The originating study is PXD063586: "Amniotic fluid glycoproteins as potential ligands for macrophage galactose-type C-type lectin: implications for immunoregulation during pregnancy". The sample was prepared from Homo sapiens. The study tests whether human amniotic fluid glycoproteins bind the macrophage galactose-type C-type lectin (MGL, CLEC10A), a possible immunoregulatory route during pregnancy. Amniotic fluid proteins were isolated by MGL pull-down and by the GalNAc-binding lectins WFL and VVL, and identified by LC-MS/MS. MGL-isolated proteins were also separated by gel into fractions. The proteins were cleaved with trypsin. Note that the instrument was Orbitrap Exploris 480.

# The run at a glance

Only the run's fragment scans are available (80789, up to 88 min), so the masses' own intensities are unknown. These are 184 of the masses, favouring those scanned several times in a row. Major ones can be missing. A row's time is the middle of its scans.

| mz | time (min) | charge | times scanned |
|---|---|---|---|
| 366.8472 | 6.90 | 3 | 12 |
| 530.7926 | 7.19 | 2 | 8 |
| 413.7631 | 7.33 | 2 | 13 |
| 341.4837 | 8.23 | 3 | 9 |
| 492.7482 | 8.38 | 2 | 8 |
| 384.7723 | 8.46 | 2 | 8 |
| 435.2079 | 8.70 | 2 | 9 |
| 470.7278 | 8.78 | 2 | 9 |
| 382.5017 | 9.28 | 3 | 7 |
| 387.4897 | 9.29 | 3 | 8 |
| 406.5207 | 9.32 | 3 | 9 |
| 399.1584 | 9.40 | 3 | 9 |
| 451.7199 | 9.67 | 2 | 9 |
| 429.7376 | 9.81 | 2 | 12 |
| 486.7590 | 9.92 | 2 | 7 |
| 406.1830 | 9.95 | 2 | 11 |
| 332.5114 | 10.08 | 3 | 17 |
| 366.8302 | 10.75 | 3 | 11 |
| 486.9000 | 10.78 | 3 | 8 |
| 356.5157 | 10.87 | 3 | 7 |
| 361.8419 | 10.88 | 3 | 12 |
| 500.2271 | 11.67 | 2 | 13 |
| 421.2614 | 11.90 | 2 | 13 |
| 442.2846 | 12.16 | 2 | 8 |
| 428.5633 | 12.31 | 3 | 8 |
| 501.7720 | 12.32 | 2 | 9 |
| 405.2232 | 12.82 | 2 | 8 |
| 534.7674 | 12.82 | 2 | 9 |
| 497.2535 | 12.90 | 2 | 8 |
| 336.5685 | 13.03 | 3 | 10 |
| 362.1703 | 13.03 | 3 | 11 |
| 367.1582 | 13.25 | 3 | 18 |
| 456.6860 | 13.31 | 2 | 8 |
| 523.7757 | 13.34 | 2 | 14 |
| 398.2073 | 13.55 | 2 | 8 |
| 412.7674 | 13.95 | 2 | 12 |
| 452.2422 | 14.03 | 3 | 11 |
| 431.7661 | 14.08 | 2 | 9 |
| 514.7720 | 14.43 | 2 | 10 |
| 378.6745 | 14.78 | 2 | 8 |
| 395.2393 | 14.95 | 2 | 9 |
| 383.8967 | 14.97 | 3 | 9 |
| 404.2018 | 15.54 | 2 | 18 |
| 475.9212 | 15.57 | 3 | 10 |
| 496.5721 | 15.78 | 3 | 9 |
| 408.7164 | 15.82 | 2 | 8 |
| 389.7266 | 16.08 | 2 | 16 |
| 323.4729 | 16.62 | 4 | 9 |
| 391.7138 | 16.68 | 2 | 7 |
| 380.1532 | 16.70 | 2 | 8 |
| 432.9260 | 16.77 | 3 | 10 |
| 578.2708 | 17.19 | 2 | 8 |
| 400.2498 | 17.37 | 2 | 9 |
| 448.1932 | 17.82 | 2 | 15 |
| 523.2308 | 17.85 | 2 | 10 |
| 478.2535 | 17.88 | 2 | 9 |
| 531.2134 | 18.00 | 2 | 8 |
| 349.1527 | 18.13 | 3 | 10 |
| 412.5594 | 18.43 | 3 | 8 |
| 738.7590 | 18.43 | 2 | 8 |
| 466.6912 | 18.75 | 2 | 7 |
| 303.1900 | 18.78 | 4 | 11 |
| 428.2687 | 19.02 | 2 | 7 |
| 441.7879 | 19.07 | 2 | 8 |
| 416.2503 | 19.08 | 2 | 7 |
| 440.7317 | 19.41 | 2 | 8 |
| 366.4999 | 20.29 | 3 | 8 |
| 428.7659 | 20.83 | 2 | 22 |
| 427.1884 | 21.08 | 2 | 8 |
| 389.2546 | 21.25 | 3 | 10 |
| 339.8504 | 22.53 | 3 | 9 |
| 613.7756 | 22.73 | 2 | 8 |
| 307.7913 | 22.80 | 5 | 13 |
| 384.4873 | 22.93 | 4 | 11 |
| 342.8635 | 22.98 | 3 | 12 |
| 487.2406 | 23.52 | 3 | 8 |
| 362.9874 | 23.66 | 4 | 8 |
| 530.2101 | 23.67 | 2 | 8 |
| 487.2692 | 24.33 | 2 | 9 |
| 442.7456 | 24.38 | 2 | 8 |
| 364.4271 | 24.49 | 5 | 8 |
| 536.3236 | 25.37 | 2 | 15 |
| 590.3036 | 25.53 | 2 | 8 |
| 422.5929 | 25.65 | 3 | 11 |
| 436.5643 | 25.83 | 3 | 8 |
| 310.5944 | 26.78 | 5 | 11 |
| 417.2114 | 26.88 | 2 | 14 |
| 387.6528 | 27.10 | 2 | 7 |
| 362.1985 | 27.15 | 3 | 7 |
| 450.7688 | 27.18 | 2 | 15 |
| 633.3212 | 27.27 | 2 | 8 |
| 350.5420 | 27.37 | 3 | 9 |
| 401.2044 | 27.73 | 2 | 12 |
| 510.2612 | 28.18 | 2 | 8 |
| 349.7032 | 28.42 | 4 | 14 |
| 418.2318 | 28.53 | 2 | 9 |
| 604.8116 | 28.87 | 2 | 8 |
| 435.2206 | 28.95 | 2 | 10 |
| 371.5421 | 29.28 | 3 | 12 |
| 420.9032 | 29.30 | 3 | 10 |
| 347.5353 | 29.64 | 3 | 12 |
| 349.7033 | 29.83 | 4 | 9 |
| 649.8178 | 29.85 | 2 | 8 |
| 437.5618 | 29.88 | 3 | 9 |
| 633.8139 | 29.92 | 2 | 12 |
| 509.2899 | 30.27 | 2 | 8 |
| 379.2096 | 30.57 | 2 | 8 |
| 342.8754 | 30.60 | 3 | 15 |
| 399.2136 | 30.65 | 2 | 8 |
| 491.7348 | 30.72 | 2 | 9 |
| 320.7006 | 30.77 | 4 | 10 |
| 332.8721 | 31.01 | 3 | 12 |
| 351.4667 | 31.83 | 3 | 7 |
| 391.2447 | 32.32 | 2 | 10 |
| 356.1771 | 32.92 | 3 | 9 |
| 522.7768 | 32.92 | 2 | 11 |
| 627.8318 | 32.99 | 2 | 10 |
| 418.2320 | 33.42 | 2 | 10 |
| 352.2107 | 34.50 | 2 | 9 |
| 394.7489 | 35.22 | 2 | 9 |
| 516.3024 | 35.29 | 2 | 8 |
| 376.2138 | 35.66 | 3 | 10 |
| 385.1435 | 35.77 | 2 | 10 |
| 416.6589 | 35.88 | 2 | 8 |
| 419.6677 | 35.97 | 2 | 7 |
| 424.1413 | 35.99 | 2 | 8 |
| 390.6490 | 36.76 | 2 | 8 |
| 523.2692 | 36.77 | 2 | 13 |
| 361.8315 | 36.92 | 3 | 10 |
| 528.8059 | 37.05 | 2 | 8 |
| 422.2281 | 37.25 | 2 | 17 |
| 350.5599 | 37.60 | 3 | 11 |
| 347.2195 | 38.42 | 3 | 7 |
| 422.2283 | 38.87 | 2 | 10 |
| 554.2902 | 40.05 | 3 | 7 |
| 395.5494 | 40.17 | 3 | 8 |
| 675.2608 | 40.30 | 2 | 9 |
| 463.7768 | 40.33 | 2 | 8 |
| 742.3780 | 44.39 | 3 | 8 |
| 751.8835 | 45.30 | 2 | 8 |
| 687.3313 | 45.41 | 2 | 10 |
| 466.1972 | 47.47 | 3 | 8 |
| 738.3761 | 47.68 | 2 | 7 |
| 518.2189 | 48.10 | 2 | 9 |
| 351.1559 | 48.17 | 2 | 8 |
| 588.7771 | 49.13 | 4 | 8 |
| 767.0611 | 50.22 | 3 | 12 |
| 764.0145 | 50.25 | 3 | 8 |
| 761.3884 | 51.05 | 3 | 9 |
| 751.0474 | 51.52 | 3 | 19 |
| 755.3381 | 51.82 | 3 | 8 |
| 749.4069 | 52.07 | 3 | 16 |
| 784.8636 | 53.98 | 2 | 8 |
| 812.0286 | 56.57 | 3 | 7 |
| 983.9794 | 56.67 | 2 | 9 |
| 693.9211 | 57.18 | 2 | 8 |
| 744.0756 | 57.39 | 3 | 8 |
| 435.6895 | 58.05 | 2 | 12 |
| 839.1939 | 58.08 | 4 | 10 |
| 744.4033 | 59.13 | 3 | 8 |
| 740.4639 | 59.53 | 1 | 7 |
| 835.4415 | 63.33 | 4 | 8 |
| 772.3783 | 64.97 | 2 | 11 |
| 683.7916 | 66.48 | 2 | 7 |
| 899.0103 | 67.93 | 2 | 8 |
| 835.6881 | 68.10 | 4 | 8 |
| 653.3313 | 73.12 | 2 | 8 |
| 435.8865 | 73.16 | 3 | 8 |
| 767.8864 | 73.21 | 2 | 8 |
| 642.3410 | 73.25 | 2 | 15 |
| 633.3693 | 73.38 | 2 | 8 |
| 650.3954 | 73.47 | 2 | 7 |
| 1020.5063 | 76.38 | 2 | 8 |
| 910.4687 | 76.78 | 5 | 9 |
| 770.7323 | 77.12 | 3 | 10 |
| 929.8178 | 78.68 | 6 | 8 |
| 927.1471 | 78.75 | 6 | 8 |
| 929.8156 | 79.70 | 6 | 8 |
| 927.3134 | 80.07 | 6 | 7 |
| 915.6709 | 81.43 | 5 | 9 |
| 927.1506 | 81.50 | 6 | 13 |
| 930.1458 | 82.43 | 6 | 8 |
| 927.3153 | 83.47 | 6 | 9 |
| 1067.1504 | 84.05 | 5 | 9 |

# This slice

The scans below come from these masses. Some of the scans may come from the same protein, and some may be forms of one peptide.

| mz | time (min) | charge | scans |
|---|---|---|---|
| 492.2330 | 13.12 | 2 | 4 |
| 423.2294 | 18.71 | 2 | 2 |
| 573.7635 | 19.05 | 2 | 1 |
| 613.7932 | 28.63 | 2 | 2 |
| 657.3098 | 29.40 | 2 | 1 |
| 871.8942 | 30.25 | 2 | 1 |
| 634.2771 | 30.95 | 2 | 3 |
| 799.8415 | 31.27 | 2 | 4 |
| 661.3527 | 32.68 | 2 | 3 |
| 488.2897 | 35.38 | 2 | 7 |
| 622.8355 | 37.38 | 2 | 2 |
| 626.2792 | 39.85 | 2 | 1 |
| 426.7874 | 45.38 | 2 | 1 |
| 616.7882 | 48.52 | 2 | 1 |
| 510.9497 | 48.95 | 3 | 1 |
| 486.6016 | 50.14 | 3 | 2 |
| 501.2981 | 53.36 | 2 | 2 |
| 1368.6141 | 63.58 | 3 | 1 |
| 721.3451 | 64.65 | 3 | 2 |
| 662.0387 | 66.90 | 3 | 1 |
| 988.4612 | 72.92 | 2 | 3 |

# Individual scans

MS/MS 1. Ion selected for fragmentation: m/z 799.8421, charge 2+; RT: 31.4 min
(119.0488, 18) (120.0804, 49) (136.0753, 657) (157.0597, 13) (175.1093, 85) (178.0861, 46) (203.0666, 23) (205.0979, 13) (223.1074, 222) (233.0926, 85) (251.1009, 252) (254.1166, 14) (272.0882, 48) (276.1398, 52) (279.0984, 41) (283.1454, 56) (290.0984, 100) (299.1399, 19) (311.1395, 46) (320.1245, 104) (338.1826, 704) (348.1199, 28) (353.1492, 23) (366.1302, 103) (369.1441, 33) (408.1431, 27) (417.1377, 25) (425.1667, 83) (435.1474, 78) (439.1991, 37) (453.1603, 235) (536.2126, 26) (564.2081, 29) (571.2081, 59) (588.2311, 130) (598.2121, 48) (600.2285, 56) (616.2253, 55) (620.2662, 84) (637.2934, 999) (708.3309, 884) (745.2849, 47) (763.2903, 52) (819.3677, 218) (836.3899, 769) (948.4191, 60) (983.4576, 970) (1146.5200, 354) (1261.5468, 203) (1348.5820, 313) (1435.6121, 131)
Plausible peptides:
- YSSDYFQAPSDYR (near certain, 99%)
Fragment assignments:
mz,ion
637.2934,y5
983.4576,y8
708.3309,y6
836.3899,y7
338.1826,y2
136.0753,imm Y
1146.5200,y9
1348.5820,y11
251.1009,b2
453.1603,b4
223.1074,a2
819.3677,y7-NH3
1261.5468,y10
1435.6121,y12
588.2311,a5
320.1245,b3-H2O
366.1302,int(SDY)
290.0984,int(SSD)
233.0926,b2-H2O
620.2662,y5-NH3
425.1667,a4
435.1474,b4-H2O
283.1454,int(YF-CO)
616.2253,b5
763.2903,b6
120.0804,imm F
272.0882,int(SSD-H2O)
598.2121,b5-H2O
745.2849,b6-H2O
311.1395,int(YF)
279.0984,int(DY)
439.1991,int(YFQ)
348.1199,int(SDY-H2O)
203.0666,int(SD)

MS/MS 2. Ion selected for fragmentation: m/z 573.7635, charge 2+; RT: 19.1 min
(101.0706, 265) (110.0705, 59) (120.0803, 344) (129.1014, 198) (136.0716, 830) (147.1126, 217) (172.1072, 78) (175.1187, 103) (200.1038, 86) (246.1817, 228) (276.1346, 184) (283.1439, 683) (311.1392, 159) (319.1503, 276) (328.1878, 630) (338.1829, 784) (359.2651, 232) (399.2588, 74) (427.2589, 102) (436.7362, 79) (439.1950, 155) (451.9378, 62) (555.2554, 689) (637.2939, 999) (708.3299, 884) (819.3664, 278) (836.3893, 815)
Relative to scan 1, this peptide measures about 452.16 Da lighter. Shared peaks include that scan's y2, y5, y6 and y7. Moved by the same mass: that scan's b6 to 311.1392 (b2 here).
Plausible peptides:
- YFQAPSDYR (near certain, 99%)
Fragment assignments:
mz,ion
637.2939,y5
708.3299,y6
836.3893,y7
338.1829,y2
283.1439,a2
120.0803,imm F
819.3664,y7-NH3
319.1503,y5^2+
101.0706,imm Q
276.1346,int(FQ)
311.1392,b2
439.1950,b3
175.1187,y1
200.1038,int(QA)
172.1072,int(QA-CO)

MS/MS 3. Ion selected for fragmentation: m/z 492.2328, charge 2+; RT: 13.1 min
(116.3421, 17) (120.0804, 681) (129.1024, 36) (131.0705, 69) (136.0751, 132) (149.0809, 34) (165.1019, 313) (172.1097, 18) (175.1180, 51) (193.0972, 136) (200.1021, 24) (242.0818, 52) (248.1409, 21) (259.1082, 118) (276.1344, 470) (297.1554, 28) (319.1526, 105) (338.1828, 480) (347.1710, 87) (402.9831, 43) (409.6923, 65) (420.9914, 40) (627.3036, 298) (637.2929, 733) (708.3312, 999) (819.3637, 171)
Compared with scan 2, the neutral mass is about 163.06 Da lighter. Shared peaks include scan 2's y1, y2, y5, y5^2+ and y6. Moved by the same mass: scan 2's b3 to 276.1344 (b2 here).
Plausible peptides:
- FQAPSDYR (very likely, 95%)
Fragment assignments:
mz,ion
708.3312,y6
637.2929,y5
120.0804,imm F
338.1828,y2
276.1344,b2
819.3637,y7-NH3
136.0751,imm Y
259.1082,b2-NH3
319.1526,y5^2+
347.1710,b3
409.6923,y7-H2O^2+
175.1180,y1
297.1554,int(QAP)
200.1021,int(QA)
248.1409,a2
172.1097,int(QA-CO)

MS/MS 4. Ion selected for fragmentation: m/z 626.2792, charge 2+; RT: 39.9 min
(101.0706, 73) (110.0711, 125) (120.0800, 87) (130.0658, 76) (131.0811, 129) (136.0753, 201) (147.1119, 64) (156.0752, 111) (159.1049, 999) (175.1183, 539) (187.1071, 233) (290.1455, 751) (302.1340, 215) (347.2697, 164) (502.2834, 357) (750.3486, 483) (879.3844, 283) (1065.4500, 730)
Plausible peptides:
- SVDAEC[+45.9877]VPMVR (near certain, 99%)
Fragment assignments:
mz,ion
1065.4500,y9
175.1183,y1
750.3486,y6
502.2834,y4
879.3844,y7
187.1071,b2
302.1340,b3

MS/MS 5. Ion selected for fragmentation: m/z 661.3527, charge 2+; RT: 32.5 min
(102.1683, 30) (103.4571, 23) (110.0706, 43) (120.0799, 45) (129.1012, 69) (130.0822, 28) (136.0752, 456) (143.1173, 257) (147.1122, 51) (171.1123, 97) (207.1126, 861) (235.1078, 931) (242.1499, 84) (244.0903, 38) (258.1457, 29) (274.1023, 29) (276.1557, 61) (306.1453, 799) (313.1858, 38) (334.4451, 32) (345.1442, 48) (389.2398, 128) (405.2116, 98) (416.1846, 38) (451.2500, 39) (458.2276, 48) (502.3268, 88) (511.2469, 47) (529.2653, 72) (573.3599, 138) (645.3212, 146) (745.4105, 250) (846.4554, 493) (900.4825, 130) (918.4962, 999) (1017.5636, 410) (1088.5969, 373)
Plausible peptides:
- AYAVATGDALLEK (near certain, 99%)
Fragment assignments:
mz,ion
235.1078,b2
207.1126,a2
306.1453,b3
846.4554,y8
136.0752,imm Y
143.1173,int(AV-CO)
745.4105,y7
573.3599,y5
389.2398,y3
405.2116,b4
171.1123,int(AV)
502.3268,y4
242.1499,int(AVA)
129.1012,y1-H2O
276.1557,y2
147.1122,y1
274.1023,int(TGD)
258.1457,y2-H2O

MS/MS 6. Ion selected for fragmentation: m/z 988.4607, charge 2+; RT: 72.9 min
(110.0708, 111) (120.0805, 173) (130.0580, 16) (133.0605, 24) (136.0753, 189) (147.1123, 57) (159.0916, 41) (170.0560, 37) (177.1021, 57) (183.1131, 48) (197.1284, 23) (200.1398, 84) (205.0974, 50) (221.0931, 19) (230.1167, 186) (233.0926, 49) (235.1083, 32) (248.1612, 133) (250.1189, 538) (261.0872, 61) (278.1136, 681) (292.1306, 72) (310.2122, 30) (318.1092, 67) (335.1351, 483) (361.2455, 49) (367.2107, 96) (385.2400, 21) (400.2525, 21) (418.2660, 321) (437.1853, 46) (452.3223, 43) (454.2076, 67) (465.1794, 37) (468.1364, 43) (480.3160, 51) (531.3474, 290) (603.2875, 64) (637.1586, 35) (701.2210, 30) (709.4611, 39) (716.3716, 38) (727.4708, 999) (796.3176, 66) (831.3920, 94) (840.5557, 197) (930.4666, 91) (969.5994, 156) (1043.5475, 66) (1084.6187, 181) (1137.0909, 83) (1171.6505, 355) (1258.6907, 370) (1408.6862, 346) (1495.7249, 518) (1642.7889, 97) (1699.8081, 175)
Plausible peptides:
- NYGFSC[+45.9877]SSDELPVLGLTK (near certain, 99%)
Fragment assignments:
mz,ion
727.4708,y7
278.1136,b2
250.1189,a2
335.1351,b3
1258.6907,y12
1171.6505,y11
418.2660,y4
531.3474,y5
840.5557,y8
136.0753,imm Y
1084.6187,y10
120.0805,imm F
969.5994,y9
248.1612,y2
292.1306,int(GFS)
318.1092,b3-NH3
261.0872,b2-NH3
177.1021,int(GF-CO)
147.1123,y1
480.3160,int(PVLGL)
205.0974,int(GF)
361.2455,y3
709.4611,y7-H2O
465.1794,b4-NH3
235.1083,int(FS)
310.2122,int(LPV)
197.1284,int(PV)
400.2525,y4-H2O
221.0931,int(YG)

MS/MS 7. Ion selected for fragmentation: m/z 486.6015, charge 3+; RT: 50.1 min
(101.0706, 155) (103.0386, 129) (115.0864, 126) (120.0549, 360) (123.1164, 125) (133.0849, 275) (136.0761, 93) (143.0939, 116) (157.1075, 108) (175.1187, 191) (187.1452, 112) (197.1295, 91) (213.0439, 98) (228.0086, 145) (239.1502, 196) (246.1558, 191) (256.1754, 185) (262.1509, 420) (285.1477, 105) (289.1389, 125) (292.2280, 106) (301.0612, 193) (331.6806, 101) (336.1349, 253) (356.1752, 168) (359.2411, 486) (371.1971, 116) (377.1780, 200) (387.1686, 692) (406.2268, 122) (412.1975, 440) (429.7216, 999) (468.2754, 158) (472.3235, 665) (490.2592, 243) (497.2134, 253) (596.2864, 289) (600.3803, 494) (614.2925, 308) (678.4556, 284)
Plausible peptides:
- EFHTVPFQLLAR (near certain, 99%)
Fragment assignments:
mz,ion
472.3235,y4
600.3803,y5
359.2411,y3
614.2925,b5
596.2864,b5-H2O
497.2134,b4-H2O
175.1187,y1
246.1558,y2
356.1752,b6^2+
101.0706,imm Q
157.1075,y1-H2O

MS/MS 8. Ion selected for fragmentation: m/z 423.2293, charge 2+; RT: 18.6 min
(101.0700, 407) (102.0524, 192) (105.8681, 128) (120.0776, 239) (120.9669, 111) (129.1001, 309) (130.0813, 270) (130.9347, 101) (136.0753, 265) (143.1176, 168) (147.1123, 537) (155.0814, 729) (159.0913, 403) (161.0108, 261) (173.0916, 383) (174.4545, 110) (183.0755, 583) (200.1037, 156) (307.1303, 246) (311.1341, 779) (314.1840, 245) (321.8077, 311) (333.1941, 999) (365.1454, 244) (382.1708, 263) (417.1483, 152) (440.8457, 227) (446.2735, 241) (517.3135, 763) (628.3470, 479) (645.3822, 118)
Plausible peptides:
- EAQALWK (near certain, 99%)
Fragment assignments:
mz,ion
333.1941,y2
311.1341,b3-H2O
517.3135,y4
183.0755,b2-H2O
147.1123,y1
628.3470,y5-NH3
101.0700,imm Q
159.0913,imm W
173.0916,a2
382.1708,b4-H2O
446.2735,y3
200.1037,int(AQ)
645.3822,y5

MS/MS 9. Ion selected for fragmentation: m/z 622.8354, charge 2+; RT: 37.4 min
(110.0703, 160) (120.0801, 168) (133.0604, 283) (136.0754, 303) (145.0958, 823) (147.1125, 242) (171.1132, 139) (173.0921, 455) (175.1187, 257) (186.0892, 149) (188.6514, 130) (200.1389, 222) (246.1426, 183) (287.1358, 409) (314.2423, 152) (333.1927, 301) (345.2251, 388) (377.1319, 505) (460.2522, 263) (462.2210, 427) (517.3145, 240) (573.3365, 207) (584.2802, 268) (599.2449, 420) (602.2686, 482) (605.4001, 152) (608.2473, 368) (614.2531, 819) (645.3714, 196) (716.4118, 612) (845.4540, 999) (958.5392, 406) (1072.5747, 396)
Relative to scan 8, this peptide measures about 399.21 Da heavier. Shared peaks include scan 8's y1, y2, y4 and y5.
Plausible peptides:
- TANLEAQALWK (near certain, 99%)
Fragment assignments:
mz,ion
845.4540,y7
145.0958,a2
716.4118,y6
173.0921,b2
287.1358,b3
958.5392,y8
1072.5747,y9
333.1927,y2
147.1125,y1
517.3145,y4
645.3714,y5
186.0892,int(AN)

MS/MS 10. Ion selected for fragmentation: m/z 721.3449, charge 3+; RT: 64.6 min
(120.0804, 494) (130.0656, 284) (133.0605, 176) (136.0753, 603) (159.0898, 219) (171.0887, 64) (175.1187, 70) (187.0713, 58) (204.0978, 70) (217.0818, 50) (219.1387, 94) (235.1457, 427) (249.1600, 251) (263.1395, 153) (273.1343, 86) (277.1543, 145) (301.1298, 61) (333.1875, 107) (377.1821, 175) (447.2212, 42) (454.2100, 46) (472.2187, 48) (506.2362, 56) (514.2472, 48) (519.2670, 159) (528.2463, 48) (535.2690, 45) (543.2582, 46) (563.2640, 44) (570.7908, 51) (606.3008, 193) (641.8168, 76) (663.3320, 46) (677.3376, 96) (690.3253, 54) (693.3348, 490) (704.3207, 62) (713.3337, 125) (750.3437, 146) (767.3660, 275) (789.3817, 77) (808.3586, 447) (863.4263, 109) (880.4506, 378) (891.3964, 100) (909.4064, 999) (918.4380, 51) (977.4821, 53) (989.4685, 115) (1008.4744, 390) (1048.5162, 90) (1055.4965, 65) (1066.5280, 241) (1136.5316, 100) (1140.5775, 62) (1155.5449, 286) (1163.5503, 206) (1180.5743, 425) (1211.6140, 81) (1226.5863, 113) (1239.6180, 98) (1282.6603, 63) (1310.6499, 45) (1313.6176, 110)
Plausible peptides:
- IYTSPTWSAFVTDSSWSAR (near certain, 99%)
Fragment assignments:
mz,ion
909.4064,y8
136.0753,imm Y
120.0804,imm F
693.3348,y6
808.3586,y7
1008.4744,y9
1155.5449,y10
249.1600,a2
159.0898,imm W
606.3008,y5
519.2670,y4
750.3437,y13^2+
277.1543,b2
989.4685,b9-H2O
1226.5863,y11
1313.6176,y12
333.1875,y3
891.3964,y8-H2O
1136.5316,b10-H2O
175.1187,y1
690.3253,int(PTWSAF)
918.4380,b8-H2O
217.0818,int(TD)
472.2187,int(SPTW)
543.2582,int(PTWSA)
663.3320,b6
447.2212,b4-H2O

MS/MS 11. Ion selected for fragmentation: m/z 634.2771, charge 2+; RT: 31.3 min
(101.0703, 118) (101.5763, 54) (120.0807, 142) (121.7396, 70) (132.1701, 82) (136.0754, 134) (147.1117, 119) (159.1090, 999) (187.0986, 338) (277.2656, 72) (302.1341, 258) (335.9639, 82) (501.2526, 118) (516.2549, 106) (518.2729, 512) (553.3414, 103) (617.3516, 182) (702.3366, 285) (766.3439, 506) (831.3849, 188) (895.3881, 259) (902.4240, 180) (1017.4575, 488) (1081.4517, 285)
Against scan 4, this peptide measures about 16.00 Da heavier. Shared peaks include that scan's b3. Moved by the same mass: scan 4's y4 to 518.2729, y6 to 766.3439, y7 to 895.3881, y9 to 1081.4517.
Plausible peptides:
- SVDAEC[+45.9877]VPM[+15.9949]VR (near certain, 99%)
Fragment assignments:
mz,ion
518.2729,y4
766.3439,y6
1017.4575,y9-CH4SO
1081.4517,y9
895.3881,y7
302.1341,b3
831.3849,y7-CH4SO
617.3516,y5
902.4240,y8-CH4SO
501.2526,y4-NH3

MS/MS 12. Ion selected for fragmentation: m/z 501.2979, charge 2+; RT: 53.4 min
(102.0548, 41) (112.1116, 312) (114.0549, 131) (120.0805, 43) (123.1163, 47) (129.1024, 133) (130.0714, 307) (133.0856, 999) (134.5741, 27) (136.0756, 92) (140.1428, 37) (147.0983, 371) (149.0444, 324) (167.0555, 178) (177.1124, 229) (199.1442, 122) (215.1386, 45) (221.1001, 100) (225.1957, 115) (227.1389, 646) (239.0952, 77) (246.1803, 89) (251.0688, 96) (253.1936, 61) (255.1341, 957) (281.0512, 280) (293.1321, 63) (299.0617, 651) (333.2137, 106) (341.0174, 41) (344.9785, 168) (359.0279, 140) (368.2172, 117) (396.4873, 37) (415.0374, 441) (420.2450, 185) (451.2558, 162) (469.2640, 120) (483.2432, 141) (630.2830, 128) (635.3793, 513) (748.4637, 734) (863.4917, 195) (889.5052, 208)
Plausible peptides:
- [+26.0157]-IDITLSSVK (very likely, 90%)
Fragment assignments:
mz,ion
255.1341,b2
227.1389,a2
112.1116,a1
420.2450,y4
451.2558,b4-H2O
129.1024,y1-H2O
469.2640,b4
368.2172,b3
333.2137,y3
246.1803,y2

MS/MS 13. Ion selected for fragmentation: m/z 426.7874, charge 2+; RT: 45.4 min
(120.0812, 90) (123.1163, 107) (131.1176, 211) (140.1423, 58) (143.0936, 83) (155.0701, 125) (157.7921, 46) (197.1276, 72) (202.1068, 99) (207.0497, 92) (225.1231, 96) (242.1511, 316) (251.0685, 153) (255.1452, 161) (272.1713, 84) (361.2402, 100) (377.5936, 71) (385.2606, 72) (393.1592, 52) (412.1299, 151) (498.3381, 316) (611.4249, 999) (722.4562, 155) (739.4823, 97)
Plausible peptides:
- LQLLLPR (near certain, 99%)
Fragment assignments:
mz,ion
611.4249,y5
498.3381,y4
242.1511,b2
255.1452,y2-NH3
722.4562,y6-NH3
739.4823,y6
225.1231,b2-NH3
272.1713,y2
385.2606,y3

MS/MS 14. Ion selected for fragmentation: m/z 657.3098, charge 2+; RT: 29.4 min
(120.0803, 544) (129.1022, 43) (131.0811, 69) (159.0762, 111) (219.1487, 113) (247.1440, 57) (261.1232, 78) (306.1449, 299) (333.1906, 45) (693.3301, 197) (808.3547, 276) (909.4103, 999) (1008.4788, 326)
Relative to scan 10, this peptide measures about 848.41 Da lighter. The peaks in common include scan 10's y3, y6, y7, y8 and y9.
Plausible peptides:
- SAFVTDSSWSAR (near certain, 99%)
Fragment assignments:
mz,ion
909.4103,y8
120.0803,imm F
1008.4788,y9
306.1449,b3
808.3547,y7
693.3301,y6
219.1487,int(FV-CO)
159.0762,b2
131.0811,a2
247.1440,int(FV)
333.1906,y3

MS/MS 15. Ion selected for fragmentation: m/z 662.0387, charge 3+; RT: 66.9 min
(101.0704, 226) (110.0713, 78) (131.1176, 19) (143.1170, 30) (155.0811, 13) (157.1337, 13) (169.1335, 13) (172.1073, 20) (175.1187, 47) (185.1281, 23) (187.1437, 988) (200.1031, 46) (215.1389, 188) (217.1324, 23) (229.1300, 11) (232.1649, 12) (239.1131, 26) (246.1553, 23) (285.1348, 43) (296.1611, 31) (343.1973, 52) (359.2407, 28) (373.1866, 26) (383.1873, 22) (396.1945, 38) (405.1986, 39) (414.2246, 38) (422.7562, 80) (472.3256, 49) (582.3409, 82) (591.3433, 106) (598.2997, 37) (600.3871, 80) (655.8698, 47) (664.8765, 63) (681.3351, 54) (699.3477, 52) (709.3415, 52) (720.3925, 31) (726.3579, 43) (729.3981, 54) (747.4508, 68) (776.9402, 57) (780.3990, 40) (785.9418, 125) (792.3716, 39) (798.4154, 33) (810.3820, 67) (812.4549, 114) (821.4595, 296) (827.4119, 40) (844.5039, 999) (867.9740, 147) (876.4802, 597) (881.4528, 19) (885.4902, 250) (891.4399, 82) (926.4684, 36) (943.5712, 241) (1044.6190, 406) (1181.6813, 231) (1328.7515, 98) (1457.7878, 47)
Compared with scan 7, this peptide measures about 526.31 Da heavier. Shared peaks include scan 7's y1, y2, y3, y4 and y5.
Plausible peptides:
- TLQALEFHTVPFQLLAR (near certain, 99%)
Fragment assignments:
mz,ion
844.5039,y7
187.1437,a2
876.4802,y15-H2O^2+
1044.6190,y9
821.4595,y14^2+
885.4902,y15^2+
943.5712,y8
1181.6813,y10
101.0704,imm Q
215.1389,b2
785.9418,y13^2+
812.4549,y14-H2O^2+
591.3433,y10^2+
1328.7515,y11
582.3409,y10-H2O^2+
422.7562,y7^2+
600.3871,y5
110.0713,imm H
747.4508,y6
664.8765,y11^2+
776.9402,y13-H2O^2+
729.3981,y12^2+
343.1973,b3
472.3256,y4
655.8698,y11-H2O^2+
175.1187,y1
1457.7878,y12
200.1031,int(QA)
285.1348,int(FH)
720.3925,y12-H2O^2+
359.2407,y3
373.1866,int(PFQ)
239.1131,int(HT)
185.1281,int(AL)
246.1553,y2
172.1073,int(QA-CO)
157.1337,int(AL-CO)
229.1300,y2-NH3

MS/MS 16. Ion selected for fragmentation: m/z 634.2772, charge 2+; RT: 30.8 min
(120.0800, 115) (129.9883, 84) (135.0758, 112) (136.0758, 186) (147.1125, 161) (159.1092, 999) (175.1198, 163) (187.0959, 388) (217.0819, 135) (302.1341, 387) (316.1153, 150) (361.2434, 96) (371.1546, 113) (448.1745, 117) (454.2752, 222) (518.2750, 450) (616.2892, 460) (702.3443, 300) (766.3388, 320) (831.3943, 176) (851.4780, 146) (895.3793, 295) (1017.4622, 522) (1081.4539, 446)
Same precursor as scan 11. The peaks in common include that scan's b3, y4, y6, y7 and y9.
Plausible peptides:
- SVDAEC[+45.9877]VPM[+15.9949]VR (near certain, 99%)
Fragment assignments:
mz,ion
518.2750,y4
1081.4539,y9
302.1341,b3
766.3388,y6
702.3443,y6-CH4SO
895.3793,y7
454.2752,y4-CH4SO
175.1198,y1
316.1153,int(DAE)

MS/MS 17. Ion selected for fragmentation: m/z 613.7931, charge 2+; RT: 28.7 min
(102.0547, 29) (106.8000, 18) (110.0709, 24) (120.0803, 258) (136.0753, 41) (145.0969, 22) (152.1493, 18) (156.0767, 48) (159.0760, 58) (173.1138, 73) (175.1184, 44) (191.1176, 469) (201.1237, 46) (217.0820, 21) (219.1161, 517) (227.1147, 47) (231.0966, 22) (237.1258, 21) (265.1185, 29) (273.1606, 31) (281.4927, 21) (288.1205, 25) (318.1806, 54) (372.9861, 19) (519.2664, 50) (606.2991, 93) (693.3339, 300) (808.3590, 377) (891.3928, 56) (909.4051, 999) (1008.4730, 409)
Relative to scan 14, the neutral mass is about 87.03 Da lighter. The peaks in common include that scan's y6, y7, y8 and y9.
Plausible peptides:
- AFVTDSSWSAR (near certain, 99%)
Fragment assignments:
mz,ion
909.4051,y8
191.1176,a2
1008.4730,y9
808.3590,y7
693.3339,y6
120.0803,imm F
606.2991,y5
159.0760,int(SA)
891.3928,y8-H2O
318.1806,b3
519.2664,y4
201.1237,int(VT)
175.1184,y1
217.0820,int(TD)

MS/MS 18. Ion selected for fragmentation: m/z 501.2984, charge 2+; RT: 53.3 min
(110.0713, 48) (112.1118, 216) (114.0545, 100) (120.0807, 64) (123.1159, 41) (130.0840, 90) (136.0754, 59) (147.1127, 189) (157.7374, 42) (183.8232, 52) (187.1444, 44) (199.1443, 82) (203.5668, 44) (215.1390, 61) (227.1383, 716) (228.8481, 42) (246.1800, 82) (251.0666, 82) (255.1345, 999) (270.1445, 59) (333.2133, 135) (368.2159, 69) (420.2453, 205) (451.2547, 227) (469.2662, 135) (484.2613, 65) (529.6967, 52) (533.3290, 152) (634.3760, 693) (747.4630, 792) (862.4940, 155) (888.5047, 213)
The same precursor as scan 12 and at about the same time. The peaks in common include scan 12's b2, b3, b4, y2, y3 and y4.
Plausible peptides:
- [+26.0157]-IDITLSSVK (very likely, 85%)
- something unlisted (long shot, 15%)
Fragment assignments:
mz,ion
255.1345,b2
747.4630,y7
227.1383,a2
634.3760,y6
451.2547,b4-H2O
112.1118,a1
420.2453,y4
147.1127,y1
862.4940,y8
533.3290,y5
333.2133,y3
469.2662,b4
130.0840,y1-NH3
246.1800,y2
368.2159,b3
215.1390,int(IT)
187.1444,int(IT-CO)

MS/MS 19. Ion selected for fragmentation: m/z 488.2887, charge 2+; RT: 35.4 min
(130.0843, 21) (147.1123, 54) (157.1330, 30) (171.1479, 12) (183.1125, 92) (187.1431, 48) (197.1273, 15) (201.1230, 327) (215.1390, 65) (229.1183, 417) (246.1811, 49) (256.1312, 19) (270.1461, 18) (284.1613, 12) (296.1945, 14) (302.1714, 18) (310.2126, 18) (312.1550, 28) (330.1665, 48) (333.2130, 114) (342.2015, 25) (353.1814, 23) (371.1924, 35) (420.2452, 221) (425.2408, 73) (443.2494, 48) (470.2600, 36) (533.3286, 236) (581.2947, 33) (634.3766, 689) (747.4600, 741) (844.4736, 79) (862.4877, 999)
Relative to scan 12, the neutral mass is about 26.02 Da lighter. The peaks in common include that scan's y2, y3 and y4. Shifted by that mass: scan 12's b2 to 229.1183, b3 to 342.2015, b4 to 443.2494.
Plausible peptides:
- IDITLSSVK (near certain, 99%)
Fragment assignments:
mz,ion
862.4877,y8
747.4600,y7
634.3766,y6
229.1183,b2
201.1230,a2
533.3286,y5
420.2452,y4
333.2130,y3
844.4736,y8-H2O
425.2408,b4-H2O
215.1390,int(IT)
147.1123,y1
246.1811,y2
443.2494,b4
187.1431,int(IT-CO)
330.1665,int(DIT)
312.1550,int(DIT-H2O)
342.2015,b3
130.0843,y1-NH3
302.1714,int(TLS)
197.1273,int(IT-H2O)
284.1613,int(TLS-H2O)

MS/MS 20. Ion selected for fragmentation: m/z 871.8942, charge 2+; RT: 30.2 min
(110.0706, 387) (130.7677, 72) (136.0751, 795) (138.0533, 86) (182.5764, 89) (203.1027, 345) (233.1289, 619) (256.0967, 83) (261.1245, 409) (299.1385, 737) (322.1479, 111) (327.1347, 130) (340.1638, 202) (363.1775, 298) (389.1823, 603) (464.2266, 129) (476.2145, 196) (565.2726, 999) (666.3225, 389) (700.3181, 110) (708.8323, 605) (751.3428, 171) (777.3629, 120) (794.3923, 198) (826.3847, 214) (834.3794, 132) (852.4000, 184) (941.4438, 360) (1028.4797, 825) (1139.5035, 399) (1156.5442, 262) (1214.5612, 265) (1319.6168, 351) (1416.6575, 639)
Plausible peptides:
- YYPYQSFQTPQHPS (near certain, 99%)
Fragment assignments:
mz,ion
565.2726,y5
1028.4797,y9
136.0751,imm Y
299.1385,a2
1416.6575,y12
233.1289,int(YP-CO)
708.8323,y12^2+
389.1823,y7-NH3^2+
261.1245,int(YP)
1139.5035,y10-NH3
666.3225,y6
110.0706,imm H
941.4438,y8
1319.6168,y11
203.1027,y2
363.1775,int(PQH)
1156.5442,y10
340.1638,y3
794.3923,y7
476.2145,int(PYQS)
751.3428,int(PYQSFQ)
327.1347,b2
464.2266,int(TPQH)
777.3629,y7-NH3
322.1479,y3-H2O
700.3181,y12-NH3^2+

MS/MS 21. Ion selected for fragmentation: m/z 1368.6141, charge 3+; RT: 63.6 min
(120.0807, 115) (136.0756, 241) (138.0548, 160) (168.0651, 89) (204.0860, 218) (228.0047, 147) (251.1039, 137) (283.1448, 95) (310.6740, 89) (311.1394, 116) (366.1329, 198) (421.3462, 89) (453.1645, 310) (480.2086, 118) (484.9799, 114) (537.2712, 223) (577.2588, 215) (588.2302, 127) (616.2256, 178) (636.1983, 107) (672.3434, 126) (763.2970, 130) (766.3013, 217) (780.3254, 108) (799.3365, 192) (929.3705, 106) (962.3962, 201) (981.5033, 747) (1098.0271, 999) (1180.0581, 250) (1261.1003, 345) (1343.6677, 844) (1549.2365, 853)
Plausible peptides:
- YSSDYFQAPSDYRYYPYQSFQTPQHPSFLFQDK with an M+3 precursor (likely, 65%)
- YSSDYFQAPSDYRYYPYQ[+0.9840]SFQTPQHPSFLFQDK with an M+2 precursor (long shot, 10%)
- YSSDYFQAPSDYRYYPYQSFQ[+0.9840]TPQHPSFLFQDK with an M+2 precursor (long shot, 5%)
- YSSDYFQ[+0.9840]APSDYRYYPYQSFQTPQHPSFLFQDK with an M+2 precursor (long shot, 5%)
Fragment assignments, taking the likeliest candidate:
mz,ion
1098.0271,y18^2+
1343.6677,y11
981.5033,y8
1261.1003,y20^2+
453.1645,b4
136.0756,imm Y
537.2712,y4
962.3962,b8
366.1329,int(SDY)
616.2256,b5
251.1039,b2
763.2970,b6
588.2302,a5
672.3434,y11^2+
311.1394,int(YF)
120.0807,imm F
283.1448,int(YF-CO)

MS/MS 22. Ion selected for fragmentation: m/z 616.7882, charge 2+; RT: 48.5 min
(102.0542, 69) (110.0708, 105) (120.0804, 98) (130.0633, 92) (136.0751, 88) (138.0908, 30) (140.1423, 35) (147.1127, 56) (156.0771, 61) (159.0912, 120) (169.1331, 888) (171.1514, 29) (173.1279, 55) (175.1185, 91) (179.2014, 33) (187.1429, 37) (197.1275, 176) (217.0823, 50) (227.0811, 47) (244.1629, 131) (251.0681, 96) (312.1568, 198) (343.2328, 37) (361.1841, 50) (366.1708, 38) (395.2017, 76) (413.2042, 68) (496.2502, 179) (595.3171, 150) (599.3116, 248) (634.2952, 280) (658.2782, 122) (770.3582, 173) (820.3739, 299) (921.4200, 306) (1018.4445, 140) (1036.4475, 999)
Plausible peptides:
- [+26.0157]-AVDTWSWGER (likely, 80%)
- something unlisted (long shot, 20%)
Fragment assignments:
mz,ion
1036.4475,y8
169.1331,a2
921.4200,y7
820.3739,y6
634.2952,y5
312.1568,b3
197.1275,b2
1018.4445,y8-H2O
159.0912,imm W
175.1185,y1
102.0542,imm E
413.2042,b4
361.1841,y3
217.0823,int(DT)

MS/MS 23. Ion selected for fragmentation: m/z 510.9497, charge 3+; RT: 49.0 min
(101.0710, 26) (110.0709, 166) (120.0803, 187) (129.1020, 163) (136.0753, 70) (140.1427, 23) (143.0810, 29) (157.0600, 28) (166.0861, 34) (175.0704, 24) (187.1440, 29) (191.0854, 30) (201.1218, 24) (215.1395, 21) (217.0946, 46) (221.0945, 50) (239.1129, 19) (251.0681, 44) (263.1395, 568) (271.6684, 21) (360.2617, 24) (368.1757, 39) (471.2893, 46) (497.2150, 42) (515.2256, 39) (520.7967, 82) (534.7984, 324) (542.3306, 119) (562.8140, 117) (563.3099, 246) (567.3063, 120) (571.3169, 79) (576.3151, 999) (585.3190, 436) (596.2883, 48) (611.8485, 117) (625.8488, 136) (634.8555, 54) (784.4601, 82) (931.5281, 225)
Plausible peptides:
- KTLQALEFHTVPF (near certain, 99%)
Fragment assignments:
mz,ion
576.3151,b10-H2O^2+
263.1395,y2
585.3190,b10^2+
534.7984,b9^2+
931.5281,b8
120.0803,imm F
110.0709,imm H
625.8488,b11-H2O^2+
542.3306,b5
784.4601,b7
634.8555,b11^2+
471.2893,b4
515.2256,int(EFHT)
166.0861,y1
187.1440,int(TL-CO)
101.0710,imm Q
201.1218,int(TV)
271.6684,b5^2+
215.1395,int(TL)
239.1129,int(HT)

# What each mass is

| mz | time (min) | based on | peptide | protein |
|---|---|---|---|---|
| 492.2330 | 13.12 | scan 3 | FQAPSDYR | LGALS3BP |
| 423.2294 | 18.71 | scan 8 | EAQALWK | LGALS3BP |
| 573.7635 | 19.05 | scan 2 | YFQAPSDYR | LGALS3BP |
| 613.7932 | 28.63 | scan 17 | AFVTDSSWSAR | LGALS3BP |
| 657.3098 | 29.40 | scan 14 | SAFVTDSSWSAR | LGALS3BP |
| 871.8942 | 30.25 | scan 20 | YYPYQSFQTPQHPS | LGALS3BP |
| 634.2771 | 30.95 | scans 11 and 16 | SVDAEC[+45.9877]VPM[+15.9949]VR | LGALS3BP |
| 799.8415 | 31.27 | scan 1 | YSSDYFQAPSDYR | LGALS3BP |
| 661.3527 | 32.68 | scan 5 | AYAVATGDALLEK | LGALS3BP |
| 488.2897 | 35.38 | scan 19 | IDITLSSVK | LGALS3BP |
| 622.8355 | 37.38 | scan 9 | TANLEAQALWK | LGALS3BP |
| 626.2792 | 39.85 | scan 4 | SVDAEC[+45.9877]VPMVR | LGALS3BP |
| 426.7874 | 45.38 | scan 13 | LQLLLPR | LGALS3BP |
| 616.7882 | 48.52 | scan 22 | [+26.0157]-AVDTWSWGER (uncertain) | LGALS3BP, if the peptide is right |
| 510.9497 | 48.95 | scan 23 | KTLQALEFHTVPF | LGALS3BP |
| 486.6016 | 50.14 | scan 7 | EFHTVPFQLLAR | LGALS3BP |
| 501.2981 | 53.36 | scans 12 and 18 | [+26.0157]-IDITLSSVK | LGALS3BP |
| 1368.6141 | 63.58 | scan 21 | YSSDYFQAPSDYRYYPYQSFQTPQHPSFLFQDK with an M+3 precursor (uncertain) | LGALS3BP |
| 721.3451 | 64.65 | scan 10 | IYTSPTWSAFVTDSSWSAR | LGALS3BP |
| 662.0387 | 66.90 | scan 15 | TLQALEFHTVPFQLLAR | LGALS3BP |
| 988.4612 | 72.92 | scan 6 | NYGFSC[+45.9877]SSDELPVLGLTK | LGALS3BP |

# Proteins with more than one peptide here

- Scans 1, 2, 3, 4, 5, 6, 7, 8, 9, 10, 11, 12, 13, 14, 15, 16, 17, 18, 19, 20, 21 and 23: 18 peptides of Galectin-3-binding protein (LGALS3BP, Q08380). These scans cover residues 177-187, 196-206, 217-225, 265-277, 304-310, 376-393, 408-426, 442-474 and 491-508 of its 585 residues. Scan 22 may belong here too.